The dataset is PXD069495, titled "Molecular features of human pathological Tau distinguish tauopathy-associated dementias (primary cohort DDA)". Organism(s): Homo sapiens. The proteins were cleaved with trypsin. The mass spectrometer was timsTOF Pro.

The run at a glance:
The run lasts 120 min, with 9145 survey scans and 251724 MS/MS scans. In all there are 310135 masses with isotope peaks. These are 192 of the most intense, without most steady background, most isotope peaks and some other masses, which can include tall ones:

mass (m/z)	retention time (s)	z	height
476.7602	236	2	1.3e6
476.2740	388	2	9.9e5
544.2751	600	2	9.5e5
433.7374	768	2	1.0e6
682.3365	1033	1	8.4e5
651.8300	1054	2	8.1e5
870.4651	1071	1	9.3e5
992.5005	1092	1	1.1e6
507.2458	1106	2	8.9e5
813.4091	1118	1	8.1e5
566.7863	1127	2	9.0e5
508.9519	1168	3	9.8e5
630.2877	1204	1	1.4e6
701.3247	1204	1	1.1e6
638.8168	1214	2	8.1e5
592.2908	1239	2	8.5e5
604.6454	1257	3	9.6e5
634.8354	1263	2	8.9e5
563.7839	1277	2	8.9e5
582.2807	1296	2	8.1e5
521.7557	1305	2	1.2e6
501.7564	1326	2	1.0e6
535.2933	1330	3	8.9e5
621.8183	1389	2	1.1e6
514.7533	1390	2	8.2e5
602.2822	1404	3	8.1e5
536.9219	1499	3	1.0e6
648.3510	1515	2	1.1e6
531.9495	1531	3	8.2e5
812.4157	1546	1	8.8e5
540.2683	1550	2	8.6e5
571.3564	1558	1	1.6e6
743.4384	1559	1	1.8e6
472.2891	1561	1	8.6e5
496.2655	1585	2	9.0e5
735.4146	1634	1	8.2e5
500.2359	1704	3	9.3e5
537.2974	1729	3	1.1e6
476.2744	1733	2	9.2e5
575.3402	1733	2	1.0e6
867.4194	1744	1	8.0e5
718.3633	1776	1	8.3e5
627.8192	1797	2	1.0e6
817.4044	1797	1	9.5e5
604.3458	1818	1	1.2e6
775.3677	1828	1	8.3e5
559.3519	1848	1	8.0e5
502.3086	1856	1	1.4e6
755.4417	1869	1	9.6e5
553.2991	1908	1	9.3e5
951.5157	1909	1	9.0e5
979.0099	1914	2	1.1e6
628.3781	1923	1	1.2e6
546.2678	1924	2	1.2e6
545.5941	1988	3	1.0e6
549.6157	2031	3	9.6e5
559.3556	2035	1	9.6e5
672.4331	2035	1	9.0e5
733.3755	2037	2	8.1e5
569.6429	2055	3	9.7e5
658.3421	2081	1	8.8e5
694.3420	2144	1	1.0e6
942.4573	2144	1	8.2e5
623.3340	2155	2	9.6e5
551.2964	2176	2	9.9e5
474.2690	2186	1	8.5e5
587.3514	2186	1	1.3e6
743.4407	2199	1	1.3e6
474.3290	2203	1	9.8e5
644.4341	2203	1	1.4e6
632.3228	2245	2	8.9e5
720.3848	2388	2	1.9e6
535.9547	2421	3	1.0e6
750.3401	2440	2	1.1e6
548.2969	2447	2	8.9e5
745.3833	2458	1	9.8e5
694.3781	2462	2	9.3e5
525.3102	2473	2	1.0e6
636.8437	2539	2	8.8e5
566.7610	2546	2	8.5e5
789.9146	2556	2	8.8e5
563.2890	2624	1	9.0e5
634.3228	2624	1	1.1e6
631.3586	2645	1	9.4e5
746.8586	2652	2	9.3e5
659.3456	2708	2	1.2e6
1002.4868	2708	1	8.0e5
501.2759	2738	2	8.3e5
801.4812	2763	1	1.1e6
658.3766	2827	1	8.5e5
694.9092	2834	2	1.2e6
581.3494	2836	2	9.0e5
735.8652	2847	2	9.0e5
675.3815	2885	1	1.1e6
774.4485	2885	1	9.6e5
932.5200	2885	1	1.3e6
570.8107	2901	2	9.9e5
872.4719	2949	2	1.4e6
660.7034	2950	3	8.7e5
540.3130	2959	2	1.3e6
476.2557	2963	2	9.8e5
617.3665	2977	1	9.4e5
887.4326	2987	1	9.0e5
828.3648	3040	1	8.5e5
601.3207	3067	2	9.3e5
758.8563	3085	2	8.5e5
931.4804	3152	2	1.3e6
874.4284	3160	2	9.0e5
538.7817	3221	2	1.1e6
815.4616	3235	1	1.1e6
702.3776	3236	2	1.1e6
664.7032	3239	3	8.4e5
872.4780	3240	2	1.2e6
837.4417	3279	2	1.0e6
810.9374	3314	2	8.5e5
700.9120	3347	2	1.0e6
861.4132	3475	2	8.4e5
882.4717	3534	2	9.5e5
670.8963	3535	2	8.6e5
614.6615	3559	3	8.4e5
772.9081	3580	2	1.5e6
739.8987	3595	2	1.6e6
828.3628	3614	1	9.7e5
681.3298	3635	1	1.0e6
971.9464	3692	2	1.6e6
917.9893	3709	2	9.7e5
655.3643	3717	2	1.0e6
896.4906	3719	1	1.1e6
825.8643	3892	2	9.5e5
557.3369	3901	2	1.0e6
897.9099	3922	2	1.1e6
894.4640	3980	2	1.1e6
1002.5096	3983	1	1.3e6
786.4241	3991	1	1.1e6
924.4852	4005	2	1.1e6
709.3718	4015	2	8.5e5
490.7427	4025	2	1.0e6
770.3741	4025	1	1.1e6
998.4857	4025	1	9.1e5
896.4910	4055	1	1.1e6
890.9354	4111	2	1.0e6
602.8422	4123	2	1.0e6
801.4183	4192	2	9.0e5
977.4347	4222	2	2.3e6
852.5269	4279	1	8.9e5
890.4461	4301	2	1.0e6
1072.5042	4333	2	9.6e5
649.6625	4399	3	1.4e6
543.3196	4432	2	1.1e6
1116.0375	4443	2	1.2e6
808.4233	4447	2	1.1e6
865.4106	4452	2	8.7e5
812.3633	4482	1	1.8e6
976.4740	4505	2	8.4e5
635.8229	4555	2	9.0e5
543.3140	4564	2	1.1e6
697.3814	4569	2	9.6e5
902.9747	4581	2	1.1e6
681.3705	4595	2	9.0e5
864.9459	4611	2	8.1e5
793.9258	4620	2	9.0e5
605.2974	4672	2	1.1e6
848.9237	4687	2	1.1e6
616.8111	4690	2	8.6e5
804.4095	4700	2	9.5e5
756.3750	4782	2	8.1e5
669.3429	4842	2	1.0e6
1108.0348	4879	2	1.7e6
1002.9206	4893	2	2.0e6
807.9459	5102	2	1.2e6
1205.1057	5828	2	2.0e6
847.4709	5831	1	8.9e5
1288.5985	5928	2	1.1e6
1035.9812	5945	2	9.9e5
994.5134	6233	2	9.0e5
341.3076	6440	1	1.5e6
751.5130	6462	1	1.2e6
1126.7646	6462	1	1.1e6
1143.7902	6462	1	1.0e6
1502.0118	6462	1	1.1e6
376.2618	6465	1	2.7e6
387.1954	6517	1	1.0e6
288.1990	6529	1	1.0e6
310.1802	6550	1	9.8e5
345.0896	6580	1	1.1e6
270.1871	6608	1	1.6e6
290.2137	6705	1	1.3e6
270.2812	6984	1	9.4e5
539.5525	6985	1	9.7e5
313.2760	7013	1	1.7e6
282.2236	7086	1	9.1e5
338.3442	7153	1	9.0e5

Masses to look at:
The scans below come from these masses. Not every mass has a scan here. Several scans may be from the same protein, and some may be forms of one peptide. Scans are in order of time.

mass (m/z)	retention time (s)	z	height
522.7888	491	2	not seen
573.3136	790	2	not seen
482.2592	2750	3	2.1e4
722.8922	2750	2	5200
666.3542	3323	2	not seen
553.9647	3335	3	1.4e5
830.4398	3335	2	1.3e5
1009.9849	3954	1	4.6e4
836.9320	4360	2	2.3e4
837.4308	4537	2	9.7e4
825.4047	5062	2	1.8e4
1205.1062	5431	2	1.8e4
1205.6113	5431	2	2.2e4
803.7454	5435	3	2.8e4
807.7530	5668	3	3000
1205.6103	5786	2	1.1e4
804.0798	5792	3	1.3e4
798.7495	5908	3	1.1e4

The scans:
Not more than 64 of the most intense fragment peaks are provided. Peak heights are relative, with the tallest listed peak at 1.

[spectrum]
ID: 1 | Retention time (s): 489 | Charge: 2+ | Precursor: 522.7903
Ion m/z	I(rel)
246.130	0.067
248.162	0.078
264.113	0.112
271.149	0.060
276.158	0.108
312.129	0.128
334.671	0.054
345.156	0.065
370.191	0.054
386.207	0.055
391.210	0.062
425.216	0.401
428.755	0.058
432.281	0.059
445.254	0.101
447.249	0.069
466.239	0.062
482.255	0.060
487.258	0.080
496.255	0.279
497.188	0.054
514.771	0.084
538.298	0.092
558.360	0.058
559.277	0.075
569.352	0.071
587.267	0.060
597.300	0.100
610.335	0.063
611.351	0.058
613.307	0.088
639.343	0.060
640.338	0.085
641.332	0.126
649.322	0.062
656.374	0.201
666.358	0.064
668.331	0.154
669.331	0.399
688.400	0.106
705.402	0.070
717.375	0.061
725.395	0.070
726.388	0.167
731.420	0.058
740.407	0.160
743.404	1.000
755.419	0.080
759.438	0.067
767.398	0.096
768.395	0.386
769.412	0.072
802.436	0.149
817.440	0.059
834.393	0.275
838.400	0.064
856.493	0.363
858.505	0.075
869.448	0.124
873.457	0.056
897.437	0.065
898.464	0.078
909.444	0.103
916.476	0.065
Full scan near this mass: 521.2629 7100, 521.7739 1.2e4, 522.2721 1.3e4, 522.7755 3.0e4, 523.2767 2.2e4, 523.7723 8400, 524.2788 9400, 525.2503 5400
Fragment assignments: 248.16 y2, 432.28 y4, 569.35 y5, 656.37 y6, 743.40 y7, 856.49 y8, 428.76 y8²⁺, 613.31 b6, 726.39 b7, 898.46 b9, 639.34 y6-NH3, 725.40 y7-H2O, 312.13 int. SSH, 425.22 int. ISSH
Sequence: STISSHLATK
Estimated probability: 99%
Protein: Dihydropteridine reductase (QDPR, P09417)

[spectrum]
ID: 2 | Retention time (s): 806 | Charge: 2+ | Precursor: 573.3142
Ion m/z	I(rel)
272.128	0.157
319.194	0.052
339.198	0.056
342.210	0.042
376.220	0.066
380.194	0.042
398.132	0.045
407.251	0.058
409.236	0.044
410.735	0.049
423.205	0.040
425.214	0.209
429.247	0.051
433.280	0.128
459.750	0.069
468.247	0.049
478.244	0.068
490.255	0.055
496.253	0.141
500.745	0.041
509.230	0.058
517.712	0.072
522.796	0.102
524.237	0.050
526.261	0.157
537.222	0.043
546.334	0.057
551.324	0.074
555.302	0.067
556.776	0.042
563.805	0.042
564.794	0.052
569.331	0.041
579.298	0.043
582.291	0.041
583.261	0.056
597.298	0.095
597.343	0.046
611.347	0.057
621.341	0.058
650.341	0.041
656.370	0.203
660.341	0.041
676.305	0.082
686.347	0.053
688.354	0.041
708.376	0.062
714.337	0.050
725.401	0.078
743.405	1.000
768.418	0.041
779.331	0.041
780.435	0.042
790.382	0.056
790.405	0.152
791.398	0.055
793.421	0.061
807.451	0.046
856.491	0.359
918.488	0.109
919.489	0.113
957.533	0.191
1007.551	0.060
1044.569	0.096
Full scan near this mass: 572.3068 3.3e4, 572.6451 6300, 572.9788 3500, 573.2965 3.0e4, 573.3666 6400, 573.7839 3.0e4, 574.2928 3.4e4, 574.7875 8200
Relative to scan 1, this peptide measures about 101.05 Da heavier. The peaks in common include scan 1's y6, y7 and y8.
Fragment assignments: 319.19 y3, 569.33 y5, 656.37 y6, 743.41 y7, 856.49 y8, 957.53 y9, 1044.57 y10, 522.80 y10²⁺, 490.26 b5, 714.34 b7, 551.32 y5-H2O, 725.40 y7-H2O, 272.13 b3-H2O, 686.35 a7, 564.79 precursor-NH3²⁺, 425.21 int. ISSH
Sequence: TSTISSHLATK
Estimated probability: 99%
Protein: Dihydropteridine reductase (QDPR, P09417)

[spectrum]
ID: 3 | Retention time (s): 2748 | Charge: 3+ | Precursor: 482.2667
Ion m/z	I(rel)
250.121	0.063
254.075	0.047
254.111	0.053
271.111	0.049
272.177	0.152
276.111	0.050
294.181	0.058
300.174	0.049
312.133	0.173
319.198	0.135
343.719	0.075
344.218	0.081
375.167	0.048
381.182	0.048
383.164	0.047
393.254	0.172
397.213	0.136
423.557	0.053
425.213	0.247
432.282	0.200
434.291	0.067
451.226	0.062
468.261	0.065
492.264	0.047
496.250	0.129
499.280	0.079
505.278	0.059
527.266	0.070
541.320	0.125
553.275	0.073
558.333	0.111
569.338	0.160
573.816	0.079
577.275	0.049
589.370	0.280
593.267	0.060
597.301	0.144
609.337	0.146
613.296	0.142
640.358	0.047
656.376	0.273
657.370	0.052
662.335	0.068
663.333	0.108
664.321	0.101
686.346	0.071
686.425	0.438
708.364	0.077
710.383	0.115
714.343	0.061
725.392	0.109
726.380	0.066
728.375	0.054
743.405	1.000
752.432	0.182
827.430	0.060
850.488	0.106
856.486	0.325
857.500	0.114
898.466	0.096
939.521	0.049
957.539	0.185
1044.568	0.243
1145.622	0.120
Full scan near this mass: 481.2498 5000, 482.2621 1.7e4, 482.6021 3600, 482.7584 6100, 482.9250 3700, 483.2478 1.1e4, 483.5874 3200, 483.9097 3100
Relative to scan 2, this peptide measures about 299.16 Da heavier. Recurring here: scan 2's y3, y5, y6, y7, y8, y9 and y10.
Fragment assignments: 319.20 y3, 432.28 y4, 569.34 y5, 656.38 y6, 743.41 y7, 856.49 y8, 957.54 y9, 1044.57 y10, 1145.62 y11, 300.17 b2, 725.39 y7-H2O, 726.38 y7-NH3, 939.52 y9-H2O, 272.18 a2, 312.13 int. SSH, 375.17 int. WTS, 425.21 int. ISSH
Sequence: IWTSTISSHLATK
Estimated probability: 99%
Protein: Dihydropteridine reductase (QDPR, P09417)

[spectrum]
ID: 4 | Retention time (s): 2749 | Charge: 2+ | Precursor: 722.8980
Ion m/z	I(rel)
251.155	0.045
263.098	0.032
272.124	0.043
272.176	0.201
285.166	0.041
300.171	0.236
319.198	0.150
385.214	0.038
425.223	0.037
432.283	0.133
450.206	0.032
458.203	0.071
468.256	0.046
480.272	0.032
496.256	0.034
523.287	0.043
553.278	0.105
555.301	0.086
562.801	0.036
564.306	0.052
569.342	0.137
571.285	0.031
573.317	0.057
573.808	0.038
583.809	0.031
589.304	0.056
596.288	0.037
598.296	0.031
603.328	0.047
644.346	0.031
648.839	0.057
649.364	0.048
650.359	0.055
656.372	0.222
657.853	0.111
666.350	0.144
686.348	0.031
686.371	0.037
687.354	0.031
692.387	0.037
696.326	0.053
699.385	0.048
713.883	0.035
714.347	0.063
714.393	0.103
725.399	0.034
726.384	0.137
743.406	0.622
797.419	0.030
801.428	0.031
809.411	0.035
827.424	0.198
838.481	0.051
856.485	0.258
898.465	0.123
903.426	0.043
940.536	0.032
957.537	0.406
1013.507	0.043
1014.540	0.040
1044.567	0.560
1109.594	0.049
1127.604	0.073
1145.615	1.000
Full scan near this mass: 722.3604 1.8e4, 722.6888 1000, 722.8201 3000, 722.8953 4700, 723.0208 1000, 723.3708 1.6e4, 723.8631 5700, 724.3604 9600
The same neutral mass as scan 3, at another charge and at about the same time. Shared peaks include scan 3's y4, y5, y6, y7, y8, y9, y10 and y11.
Fragment assignments: 319.20 y3, 432.28 y4, 569.34 y5, 656.37 y6, 743.41 y7, 856.49 y8, 957.54 y9, 1044.57 y10, 1145.62 y11, 573.32 y11²⁺, 666.35 y12²⁺, 300.17 b2, 589.30 b5, 1013.51 b9, 725.40 y7-H2O, 726.38 y7-NH3, 838.48 y8-H2O, 1127.60 y11-H2O, 564.31 y11-H2O²⁺, 571.29 b5-H2O, 272.18 a2, 713.88 precursor-H2O²⁺
Sequence: IWTSTISSHLATK
Estimated probability: 99%
Protein: Dihydropteridine reductase (QDPR, P09417)

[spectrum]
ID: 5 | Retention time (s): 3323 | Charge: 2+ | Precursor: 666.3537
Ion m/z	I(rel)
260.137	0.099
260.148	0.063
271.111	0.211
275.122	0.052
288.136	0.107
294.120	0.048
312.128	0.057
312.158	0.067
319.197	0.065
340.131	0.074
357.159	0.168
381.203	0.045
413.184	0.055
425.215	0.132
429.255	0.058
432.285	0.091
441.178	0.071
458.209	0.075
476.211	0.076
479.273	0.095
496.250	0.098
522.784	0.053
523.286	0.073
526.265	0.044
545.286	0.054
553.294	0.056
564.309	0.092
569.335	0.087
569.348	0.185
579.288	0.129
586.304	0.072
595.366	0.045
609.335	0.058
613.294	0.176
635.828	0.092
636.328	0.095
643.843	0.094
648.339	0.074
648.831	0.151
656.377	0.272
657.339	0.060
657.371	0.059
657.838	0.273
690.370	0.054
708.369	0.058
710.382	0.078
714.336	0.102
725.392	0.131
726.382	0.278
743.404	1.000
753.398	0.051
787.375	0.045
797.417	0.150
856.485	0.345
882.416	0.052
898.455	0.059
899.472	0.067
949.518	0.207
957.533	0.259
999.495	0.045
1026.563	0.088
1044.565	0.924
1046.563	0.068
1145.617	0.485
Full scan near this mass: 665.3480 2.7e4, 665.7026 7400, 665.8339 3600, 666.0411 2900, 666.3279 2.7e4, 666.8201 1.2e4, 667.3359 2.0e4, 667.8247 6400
Relative to scan 3, this peptide measures about 113.09 Da lighter. Shared peaks include that scan's y4, y5, y6, y7, y8, y9, y10 and y11.
Fragment assignments: 319.20 y3, 432.29 y4, 569.34 y5, 656.38 y6, 743.40 y7, 856.49 y8, 957.53 y9, 479.27 y9²⁺, 1044.57 y10, 522.78 y10²⁺, 1145.62 y11, 288.14 b2, 476.21 b4, 725.39 y7-H2O, 726.38 y7-NH3, 1026.56 y10-H2O, 564.31 y11-H2O²⁺, 357.16 b3-H2O, 458.21 b4-H2O, 882.42 b8-H2O, 260.14 a2, 657.34 precursor-H2O²⁺, 657.84 precursor-NH3²⁺, 294.12 int. SSH-H2O, 312.13 int. SSH, 425.22 int. ISSH
Sequence: WTSTISSHLATK
Estimated probability: 99%
Protein: Dihydropteridine reductase (QDPR, P09417)

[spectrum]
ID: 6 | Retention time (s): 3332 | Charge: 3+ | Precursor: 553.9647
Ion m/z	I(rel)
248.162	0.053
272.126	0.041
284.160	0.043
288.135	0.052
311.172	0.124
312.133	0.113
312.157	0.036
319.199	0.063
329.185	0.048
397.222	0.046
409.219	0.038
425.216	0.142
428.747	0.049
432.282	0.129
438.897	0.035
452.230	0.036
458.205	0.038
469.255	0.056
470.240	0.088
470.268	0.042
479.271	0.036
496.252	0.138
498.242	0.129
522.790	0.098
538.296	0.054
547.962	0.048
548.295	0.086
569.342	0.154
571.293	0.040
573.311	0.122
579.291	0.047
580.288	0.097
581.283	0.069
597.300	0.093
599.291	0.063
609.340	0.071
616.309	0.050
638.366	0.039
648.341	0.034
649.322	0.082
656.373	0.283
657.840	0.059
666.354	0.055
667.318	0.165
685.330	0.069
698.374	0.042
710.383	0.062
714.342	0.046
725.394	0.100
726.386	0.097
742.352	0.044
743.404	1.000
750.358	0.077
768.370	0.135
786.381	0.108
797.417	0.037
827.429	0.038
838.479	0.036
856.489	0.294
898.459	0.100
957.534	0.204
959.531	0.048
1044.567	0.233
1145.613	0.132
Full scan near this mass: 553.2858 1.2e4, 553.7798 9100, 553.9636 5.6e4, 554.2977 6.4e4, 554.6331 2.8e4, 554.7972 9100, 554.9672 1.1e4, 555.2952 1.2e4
Against scan 4, the neutral mass is about 215.09 Da heavier. Shared peaks include that scan's y6, y7, y8, y9, y10, y11, y11²⁺ and y12²⁺.
Fragment assignments: 248.16 y2, 319.20 y3, 432.28 y4, 569.34 y5, 656.37 y6, 743.40 y7, 856.49 y8, 428.75 y8²⁺, 957.53 y9, 479.27 y9²⁺, 1044.57 y10, 522.79 y10²⁺, 1145.61 y11, 573.31 y11²⁺, 666.35 y12²⁺, 329.19 b3, 616.31 b5, 638.37 y6-H2O, 725.39 y7-H2O, 726.39 y7-NH3, 838.48 y8-H2O, 470.27 y9-H2O²⁺, 657.84 y12-NH3²⁺, 311.17 b3-H2O, 312.16 b3-NH3, 498.24 b4-NH3, 599.29 b5-NH3, 685.33 b6-H2O, 786.38 b7-H2O, 547.96 precursor-H2O³⁺, 288.14 int. WT, 312.13 int. SSH, 409.22 int. SHLA, 425.22 int. ISSH, 548.30 precursor-H2O³⁺ iso1
Sequence: QSIWTSTISSHLATK
Estimated probability: 99%
Protein: Dihydropteridine reductase (QDPR, P09417)

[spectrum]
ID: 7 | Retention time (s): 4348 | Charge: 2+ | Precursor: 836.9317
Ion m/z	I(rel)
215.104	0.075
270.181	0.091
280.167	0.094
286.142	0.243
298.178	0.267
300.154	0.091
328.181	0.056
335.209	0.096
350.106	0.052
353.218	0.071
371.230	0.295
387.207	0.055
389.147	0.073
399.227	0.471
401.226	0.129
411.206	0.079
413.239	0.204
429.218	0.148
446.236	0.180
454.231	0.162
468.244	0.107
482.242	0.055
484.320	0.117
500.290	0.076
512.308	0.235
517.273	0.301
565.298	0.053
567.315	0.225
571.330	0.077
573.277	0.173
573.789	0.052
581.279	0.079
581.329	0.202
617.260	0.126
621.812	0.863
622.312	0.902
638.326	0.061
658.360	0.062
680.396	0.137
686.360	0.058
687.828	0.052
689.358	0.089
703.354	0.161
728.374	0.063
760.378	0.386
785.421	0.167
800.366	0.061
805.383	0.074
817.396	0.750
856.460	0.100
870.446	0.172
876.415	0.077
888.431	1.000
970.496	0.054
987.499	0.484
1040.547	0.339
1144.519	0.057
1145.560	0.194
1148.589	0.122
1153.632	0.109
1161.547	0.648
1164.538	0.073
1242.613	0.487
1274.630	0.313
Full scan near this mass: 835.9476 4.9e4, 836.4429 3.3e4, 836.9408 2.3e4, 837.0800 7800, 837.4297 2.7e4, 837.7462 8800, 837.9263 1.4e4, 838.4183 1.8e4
Fragment assignments: 446.24 y5, 517.27 y6, 703.35 y7, 760.38 y8, 817.40 y9, 888.43 y10, 987.50 y11, 1161.55 y12, 581.28 y12²⁺, 1274.63 y13, 215.10 b2, 286.14 b3, 399.23 b4, 512.31 b5, 686.36 b6, 785.42 b7, 856.46 b8, 970.50 b10, 800.37 y9-NH3, 1144.52 y12-NH3, 371.23 a4, 658.36 a6, 300.15 int. DAI, 387.21 int. LC[Propionamide]V, 413.24 int. DAIL, 500.29 int. ILC[Propionamide]V
Sequence: VDAILC[Propionamide]VAGGWAGGNAK
Estimated probability: 99%
Protein: Dihydropteridine reductase (QDPR, P09417)

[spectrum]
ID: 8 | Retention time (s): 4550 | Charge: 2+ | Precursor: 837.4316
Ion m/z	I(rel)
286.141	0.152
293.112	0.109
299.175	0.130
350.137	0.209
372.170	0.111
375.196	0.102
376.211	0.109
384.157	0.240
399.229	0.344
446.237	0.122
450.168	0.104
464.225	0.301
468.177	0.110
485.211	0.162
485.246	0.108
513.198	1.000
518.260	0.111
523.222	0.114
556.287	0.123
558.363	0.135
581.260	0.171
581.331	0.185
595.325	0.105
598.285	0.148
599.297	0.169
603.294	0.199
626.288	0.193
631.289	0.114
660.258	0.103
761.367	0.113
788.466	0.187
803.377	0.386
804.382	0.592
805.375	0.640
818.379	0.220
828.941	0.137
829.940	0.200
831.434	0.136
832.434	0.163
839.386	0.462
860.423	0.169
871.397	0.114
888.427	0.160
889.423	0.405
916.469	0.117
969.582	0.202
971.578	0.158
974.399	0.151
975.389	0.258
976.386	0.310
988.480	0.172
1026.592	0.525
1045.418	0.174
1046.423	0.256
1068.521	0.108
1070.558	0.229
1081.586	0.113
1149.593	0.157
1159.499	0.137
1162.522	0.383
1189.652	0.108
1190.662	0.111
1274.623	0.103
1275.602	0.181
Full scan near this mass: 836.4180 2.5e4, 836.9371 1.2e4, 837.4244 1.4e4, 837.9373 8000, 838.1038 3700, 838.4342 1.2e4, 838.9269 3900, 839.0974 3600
Fragment assignments: 518.26 y6, 761.37 y8, 818.38 y9, 889.42 y10, 988.48 y11, 1162.52 y12, 1275.60 y13, 286.14 b3, 399.23 b4
Sequence: VDAILC[Propionamide]VAGGWAGGN[Deamidated]AK
Estimated probability: 45%
Protein: Dihydropteridine reductase (QDPR, P09417), if the peptide is right

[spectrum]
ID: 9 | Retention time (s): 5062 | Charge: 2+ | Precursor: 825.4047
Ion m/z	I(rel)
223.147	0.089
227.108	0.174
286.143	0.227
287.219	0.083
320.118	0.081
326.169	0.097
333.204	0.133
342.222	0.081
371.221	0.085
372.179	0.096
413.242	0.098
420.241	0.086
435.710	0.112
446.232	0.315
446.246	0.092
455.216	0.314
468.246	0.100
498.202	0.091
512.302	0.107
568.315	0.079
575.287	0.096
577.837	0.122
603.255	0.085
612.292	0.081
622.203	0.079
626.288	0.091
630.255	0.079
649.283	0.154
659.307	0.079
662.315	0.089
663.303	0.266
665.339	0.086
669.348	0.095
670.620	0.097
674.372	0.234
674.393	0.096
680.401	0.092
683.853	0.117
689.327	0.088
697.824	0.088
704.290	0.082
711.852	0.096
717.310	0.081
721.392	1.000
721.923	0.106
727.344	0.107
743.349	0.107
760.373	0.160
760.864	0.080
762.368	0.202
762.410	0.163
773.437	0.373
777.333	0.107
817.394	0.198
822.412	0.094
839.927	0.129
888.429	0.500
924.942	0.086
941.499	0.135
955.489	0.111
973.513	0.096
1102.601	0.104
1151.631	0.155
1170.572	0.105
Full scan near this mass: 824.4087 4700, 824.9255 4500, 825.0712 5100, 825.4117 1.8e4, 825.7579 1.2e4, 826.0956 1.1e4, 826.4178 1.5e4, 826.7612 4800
Against scan 7, this peptide measures about 23.05 Da lighter. Shared peaks include scan 7's b3, b5, y5, y8, y9 and y10. Moved by the same mass: that scan's b6 to 663.30, b7 to 762.37.
Fragment assignments: 446.23 y5, 760.37 y8, 817.39 y9, 888.43 y10, 626.29 y13²⁺, 286.14 b3, 512.30 b5, 663.30 b6, 762.37 b7, 743.35 y8-NH3, 372.18 y8-NH3²⁺
Sequence: VDAILC[Trioxidation]VAGGWAGGNAK
Estimated probability: 90%
Protein: Dihydropteridine reductase (QDPR, P09417)

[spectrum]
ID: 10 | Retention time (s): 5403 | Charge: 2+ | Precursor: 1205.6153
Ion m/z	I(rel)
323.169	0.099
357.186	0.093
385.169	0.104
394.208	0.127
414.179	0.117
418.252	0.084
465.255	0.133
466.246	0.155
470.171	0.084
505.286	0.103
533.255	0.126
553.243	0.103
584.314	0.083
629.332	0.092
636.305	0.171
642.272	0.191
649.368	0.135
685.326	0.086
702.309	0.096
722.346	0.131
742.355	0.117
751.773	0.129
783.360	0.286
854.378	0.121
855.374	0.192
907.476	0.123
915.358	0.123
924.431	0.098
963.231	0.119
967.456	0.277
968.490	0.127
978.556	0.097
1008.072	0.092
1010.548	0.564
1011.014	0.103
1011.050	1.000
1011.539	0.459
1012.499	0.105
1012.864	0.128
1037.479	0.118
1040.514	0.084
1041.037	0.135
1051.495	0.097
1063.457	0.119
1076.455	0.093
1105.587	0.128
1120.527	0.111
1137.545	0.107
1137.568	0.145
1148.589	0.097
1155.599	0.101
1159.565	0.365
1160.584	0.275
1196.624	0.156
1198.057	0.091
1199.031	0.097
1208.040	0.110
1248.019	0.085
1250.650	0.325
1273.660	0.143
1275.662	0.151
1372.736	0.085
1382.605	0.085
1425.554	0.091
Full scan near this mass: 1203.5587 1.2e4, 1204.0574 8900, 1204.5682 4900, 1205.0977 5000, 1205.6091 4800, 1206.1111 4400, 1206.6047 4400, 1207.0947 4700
Fragment assignments: -
Sequence: unknown

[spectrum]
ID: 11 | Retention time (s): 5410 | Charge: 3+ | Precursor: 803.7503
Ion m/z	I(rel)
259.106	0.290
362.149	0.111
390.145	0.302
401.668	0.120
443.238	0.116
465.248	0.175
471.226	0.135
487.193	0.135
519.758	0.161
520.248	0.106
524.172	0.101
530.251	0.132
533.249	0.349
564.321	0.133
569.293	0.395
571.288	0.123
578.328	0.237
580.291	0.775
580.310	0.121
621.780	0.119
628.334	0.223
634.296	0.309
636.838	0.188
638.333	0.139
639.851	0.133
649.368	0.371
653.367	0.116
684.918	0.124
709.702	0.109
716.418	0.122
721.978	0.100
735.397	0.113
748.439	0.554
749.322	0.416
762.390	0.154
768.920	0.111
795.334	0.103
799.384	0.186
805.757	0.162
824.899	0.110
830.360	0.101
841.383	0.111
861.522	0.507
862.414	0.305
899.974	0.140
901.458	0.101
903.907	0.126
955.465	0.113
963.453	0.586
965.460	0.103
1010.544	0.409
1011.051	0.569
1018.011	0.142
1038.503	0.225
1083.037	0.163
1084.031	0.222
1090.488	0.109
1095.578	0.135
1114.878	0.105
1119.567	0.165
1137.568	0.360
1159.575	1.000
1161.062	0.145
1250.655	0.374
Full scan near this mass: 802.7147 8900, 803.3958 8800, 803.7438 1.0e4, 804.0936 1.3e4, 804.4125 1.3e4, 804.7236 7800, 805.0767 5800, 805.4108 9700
Fragment assignments: 533.25 y4, 634.30 y5, 749.32 y6, 862.41 y7, 963.45 y8, 1159.58 y10, 580.29 y10²⁺, 636.84 y11²⁺, 1010.54 y20²⁺, 259.11 b3, 390.15 b4, 487.19 b5, 1038.50 b12, 1137.57 b13, 1250.66 b14, 571.29 y10-H2O²⁺, 1095.58 y22-H2O²⁺, 1119.57 b13-H2O, 362.15 a4, 465.25 int. PPGAAA, 1011.05 y20²⁺ iso1
Sequence: NSGMPPGAAAIAVLPVTLDTPM[Oxidation]NR
Estimated probability: 90%
Protein: Dihydropteridine reductase (QDPR, P09417)

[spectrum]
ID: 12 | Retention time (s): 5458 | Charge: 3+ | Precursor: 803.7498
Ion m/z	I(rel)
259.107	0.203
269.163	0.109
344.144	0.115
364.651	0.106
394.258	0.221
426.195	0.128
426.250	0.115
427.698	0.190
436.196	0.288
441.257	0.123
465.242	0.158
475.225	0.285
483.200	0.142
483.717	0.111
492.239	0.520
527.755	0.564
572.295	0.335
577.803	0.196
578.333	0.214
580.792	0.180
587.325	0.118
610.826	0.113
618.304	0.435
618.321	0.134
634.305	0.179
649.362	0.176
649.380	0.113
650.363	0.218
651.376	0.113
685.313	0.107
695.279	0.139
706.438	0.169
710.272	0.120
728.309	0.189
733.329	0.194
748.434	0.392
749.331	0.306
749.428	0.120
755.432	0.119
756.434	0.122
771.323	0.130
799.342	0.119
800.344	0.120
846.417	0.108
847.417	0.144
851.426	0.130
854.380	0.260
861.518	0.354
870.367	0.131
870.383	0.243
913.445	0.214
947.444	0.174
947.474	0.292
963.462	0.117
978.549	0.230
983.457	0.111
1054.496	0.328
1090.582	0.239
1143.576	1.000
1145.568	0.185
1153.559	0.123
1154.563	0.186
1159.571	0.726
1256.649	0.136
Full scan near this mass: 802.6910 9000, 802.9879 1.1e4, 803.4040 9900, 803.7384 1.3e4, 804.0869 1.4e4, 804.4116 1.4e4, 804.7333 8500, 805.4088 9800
Fragment assignments: 618.30 y5, 733.33 y6, 846.42 y7, 947.47 y8, 1143.58 y10, 572.30 y10²⁺, 1256.65 y11, 259.11 b3, 728.31 b8, 799.34 b9, 870.38 b10, 983.46 b11, 1054.50 b12, 1153.56 b13, 800.34 b9 iso1
Sequence: NSGM[Oxidation]PPGAAAIAVLPVTLDTPMNR
Estimated probability: 98%
Protein: Dihydropteridine reductase (QDPR, P09417)

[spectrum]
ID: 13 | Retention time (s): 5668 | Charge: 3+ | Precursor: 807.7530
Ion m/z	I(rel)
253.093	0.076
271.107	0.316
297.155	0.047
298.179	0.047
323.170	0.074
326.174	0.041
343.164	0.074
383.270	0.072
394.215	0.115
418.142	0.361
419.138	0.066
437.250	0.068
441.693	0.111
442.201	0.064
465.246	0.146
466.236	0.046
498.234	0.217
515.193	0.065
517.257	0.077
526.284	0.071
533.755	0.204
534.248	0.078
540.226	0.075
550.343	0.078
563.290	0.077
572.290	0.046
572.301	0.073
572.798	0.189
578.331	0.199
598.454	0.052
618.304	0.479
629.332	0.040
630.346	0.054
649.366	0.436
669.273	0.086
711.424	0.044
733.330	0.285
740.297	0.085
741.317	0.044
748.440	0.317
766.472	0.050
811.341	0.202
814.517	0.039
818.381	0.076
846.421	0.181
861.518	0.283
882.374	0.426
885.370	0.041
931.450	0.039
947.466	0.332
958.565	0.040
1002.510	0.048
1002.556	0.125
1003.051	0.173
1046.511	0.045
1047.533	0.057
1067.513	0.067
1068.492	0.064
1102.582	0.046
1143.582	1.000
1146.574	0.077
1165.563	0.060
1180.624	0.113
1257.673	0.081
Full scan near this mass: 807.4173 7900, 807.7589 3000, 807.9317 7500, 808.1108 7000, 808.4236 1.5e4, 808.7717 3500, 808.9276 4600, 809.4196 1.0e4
Compared with scan 12, the neutral mass is about 12.01 Da heavier. Recurring here: scan 12's y5, y6, y7, y8, y10 and y10²⁺. Shifted by that mass: scan 12's b9 to 811.34, b10 to 882.37, b13 to 1165.56.
Fragment assignments: 517.26 y4, 618.30 y5, 733.33 y6, 846.42 y7, 947.47 y8, 1046.51 y9, 1143.58 y10, 572.29 y10²⁺, 1002.56 y20²⁺, 418.14 b4, 515.19 b5, 669.27 b7, 740.30 b8, 811.34 b9, 882.37 b10, 1165.56 b13, 563.29 y10-H2O²⁺, 297.16 int. PGAA, 298.18 int. PVT, 323.17 int. PPGA, 465.25 int. PPGAAA, 1003.05 y20²⁺ iso1
Sequence: [Formyl]-NSGMPPGAAAIAVLPVTLDTPMNR
Estimated probability: 75%
Other contenders: NS[Formyl]GMPPGAAAIAVLPVTLDTPMNR, 10%
The peaks do not settle the modification site.
Protein: Dihydropteridine reductase (QDPR, P09417)

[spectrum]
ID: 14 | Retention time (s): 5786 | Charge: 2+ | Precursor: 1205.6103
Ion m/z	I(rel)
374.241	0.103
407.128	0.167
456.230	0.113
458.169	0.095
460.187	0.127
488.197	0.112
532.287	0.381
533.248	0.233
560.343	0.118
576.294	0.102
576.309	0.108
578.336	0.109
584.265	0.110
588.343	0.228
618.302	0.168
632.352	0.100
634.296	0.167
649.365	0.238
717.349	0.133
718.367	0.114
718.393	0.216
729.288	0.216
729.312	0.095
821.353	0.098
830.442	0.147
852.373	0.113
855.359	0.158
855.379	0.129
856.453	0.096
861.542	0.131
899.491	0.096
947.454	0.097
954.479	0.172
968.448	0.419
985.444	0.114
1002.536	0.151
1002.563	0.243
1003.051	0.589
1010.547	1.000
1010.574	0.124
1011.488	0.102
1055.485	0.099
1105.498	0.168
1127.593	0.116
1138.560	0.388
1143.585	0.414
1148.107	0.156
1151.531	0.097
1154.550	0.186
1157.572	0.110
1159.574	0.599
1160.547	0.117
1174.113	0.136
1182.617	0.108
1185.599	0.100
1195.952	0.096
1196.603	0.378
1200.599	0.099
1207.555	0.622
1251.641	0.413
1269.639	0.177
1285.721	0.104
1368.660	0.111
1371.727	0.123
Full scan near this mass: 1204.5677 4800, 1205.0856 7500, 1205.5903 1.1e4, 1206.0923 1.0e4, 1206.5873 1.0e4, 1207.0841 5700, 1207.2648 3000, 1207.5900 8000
Fragment assignments: 533.25 y4, 634.30 y5, 1159.57 y10, 1371.73 y12, 1010.55 y20²⁺, 855.36 b10, 968.45 b11, 1138.56 b13, 1251.64 b14, 1196.60 precursor-H2O²⁺, 460.19 int. TPM[Oxidation]N
Sequence: N[Deamidated]SGMPPGAAAIAVLPVTLDTPM[Oxidation]NR
Estimated probability: 20%
Other contenders: N[Deamidated]SGMPPGAAAIAVLPVTLDTP[Oxidation]MNR, 10%
The peaks do not settle the modification site.
Protein: Dihydropteridine reductase (QDPR, P09417), if the peptide is right

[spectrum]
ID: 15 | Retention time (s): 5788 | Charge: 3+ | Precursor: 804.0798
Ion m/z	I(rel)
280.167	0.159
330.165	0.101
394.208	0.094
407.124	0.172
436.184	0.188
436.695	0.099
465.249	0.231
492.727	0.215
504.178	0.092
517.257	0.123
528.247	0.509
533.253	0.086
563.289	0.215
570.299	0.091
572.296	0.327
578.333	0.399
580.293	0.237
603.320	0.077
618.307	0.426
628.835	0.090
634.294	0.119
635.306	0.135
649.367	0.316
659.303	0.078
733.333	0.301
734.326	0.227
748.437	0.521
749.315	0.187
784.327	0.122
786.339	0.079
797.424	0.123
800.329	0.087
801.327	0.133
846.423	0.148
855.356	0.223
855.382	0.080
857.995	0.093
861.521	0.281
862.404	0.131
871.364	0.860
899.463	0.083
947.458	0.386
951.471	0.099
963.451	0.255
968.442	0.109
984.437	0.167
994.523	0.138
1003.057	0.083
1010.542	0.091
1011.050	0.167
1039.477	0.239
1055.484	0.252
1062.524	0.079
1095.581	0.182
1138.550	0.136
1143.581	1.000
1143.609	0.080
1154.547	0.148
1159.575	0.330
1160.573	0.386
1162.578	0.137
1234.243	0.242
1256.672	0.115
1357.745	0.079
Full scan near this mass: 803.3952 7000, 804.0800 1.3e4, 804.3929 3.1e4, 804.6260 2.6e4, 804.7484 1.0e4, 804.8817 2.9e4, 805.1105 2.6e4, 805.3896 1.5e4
Relative to scan 12, the neutral mass is about 0.99 Da heavier. Recurring here: scan 12's y5, y6, y7, y8, y10, y10²⁺ and y11. Moved by the same mass: scan 12's b9 to 800.33, b10 to 871.36, b11 to 984.44, b12 to 1055.48, b13 to 1154.55.
Fragment assignments: 517.26 y4, 618.31 y5, 733.33 y6, 846.42 y7, 947.46 y8, 1143.58 y10, 572.30 y10²⁺, 1256.67 y11, 628.84 y11²⁺, 407.12 b4, 504.18 b5, 800.33 b9, 871.36 b10, 984.44 b11, 1055.48 b12, 1154.55 b13, 563.29 y10-H2O²⁺, 1095.58 y22-H2O²⁺, 330.17 int. TLD, 394.21 int. PPGAA, 465.25 int. PPGAAA
Sequence: N[Deamidated]SGM[Oxidation]PPGAAAIAVLPVTLDTPMNR
Estimated probability: 80%
Other contenders: N[Deamidated]SGMPP[Oxidation]GAAAIAVLPVTLDTPMNR, 10%
The peaks do not settle the modification site.
Protein: Dihydropteridine reductase (QDPR, P09417)

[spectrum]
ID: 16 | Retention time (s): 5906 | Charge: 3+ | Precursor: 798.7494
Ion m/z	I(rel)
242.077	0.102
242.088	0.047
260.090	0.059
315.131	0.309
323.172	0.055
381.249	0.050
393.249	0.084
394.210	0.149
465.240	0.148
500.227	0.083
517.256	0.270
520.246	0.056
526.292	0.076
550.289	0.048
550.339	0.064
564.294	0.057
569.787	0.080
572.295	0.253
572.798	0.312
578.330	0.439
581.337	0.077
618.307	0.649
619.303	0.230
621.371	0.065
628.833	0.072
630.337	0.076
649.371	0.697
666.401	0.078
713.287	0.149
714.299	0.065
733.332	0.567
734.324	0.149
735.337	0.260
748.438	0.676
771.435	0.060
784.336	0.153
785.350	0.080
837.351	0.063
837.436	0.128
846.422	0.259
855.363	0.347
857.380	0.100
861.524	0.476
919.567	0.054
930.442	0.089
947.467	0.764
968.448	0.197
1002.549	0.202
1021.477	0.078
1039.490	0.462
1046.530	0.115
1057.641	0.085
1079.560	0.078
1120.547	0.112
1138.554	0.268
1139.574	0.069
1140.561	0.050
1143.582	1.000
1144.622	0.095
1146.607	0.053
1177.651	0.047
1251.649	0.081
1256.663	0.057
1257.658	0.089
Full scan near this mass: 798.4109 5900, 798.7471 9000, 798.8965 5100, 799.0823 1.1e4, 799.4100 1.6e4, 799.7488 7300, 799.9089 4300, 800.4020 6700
Compared with scan 12, the neutral mass is about 15.00 Da lighter. Shared peaks include that scan's y5, y6, y7, y8, y10, y10²⁺ and y11. Shifted by that mass: that scan's b9 to 784.34, b10 to 855.36, b11 to 968.45, b12 to 1039.49, b13 to 1138.55.
Fragment assignments: 517.26 y4, 618.31 y5, 733.33 y6, 846.42 y7, 947.47 y8, 1046.53 y9, 1143.58 y10, 572.30 y10²⁺, 1256.66 y11, 628.83 y11²⁺, 1002.55 y20²⁺, 260.09 b3, 713.29 b8, 784.34 b9, 855.36 b10, 968.45 b11, 1039.49 b12, 1138.55 b13, 1251.65 b14, 500.23 y4-NH3, 930.44 y8-NH3, 242.08 b3-H2O, 837.35 b10-H2O, 1021.48 b12-H2O, 1120.55 b13-H2O, 323.17 int. PPGA, 381.25 int. AVLP, 394.21 int. PPGAA, 572.80 y10²⁺ iso1
Sequence: N[Deamidated]SGMPPGAAAIAVLPVTLDTPMNR
Estimated probability: 98%
Protein: Dihydropteridine reductase (QDPR, P09417)

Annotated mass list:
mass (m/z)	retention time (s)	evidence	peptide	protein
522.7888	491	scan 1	STISSHLATK	QDPR
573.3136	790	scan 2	TSTISSHLATK	QDPR
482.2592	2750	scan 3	IWTSTISSHLATK	QDPR
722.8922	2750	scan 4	IWTSTISSHLATK	QDPR
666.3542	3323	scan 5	WTSTISSHLATK	QDPR
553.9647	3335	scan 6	QSIWTSTISSHLATK	QDPR
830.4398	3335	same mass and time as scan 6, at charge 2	QSIWTSTISSHLATK	QDPR
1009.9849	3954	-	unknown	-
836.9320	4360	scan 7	VDAILC[Propionamide]VAGGWAGGNAK	QDPR
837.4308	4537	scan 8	VDAILC[Propionamide]VAGGWAGGN[Deamidated]AK (only a guess)	QDPR, if the peptide is right
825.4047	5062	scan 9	VDAILC[Trioxidation]VAGGWAGGNAK	QDPR
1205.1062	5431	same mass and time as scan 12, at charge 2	NSGM[Oxidation]PPGAAAIAVLPVTLDTPMNR	QDPR
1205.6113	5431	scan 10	unknown	-
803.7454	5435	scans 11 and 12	NSGM[Oxidation]PPGAAAIAVLPVTLDTPMNR	QDPR
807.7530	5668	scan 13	[Formyl]-NSGMPPGAAAIAVLPVTLDTPMNR (site uncertain)	QDPR
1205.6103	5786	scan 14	N[Deamidated]SGMPPGAAAIAVLPVTLDTPM[Oxidation]NR (only a guess)	QDPR, if the peptide is right
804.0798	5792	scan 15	N[Deamidated]SGM[Oxidation]PPGAAAIAVLPVTLDTPMNR (site uncertain)	QDPR
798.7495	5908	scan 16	N[Deamidated]SGMPPGAAAIAVLPVTLDTPMNR	QDPR

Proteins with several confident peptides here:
- Scans 1, 2, 3, 4, 5, 6, 7, 9, 11, 12, 13, 15 and 16: 7 peptides of Dihydropteridine reductase (QDPR, P09417). These scans cover residues 80-96, 110-124 and 168-191 of its 244 residues. Scans 8 and 14 may belong here too.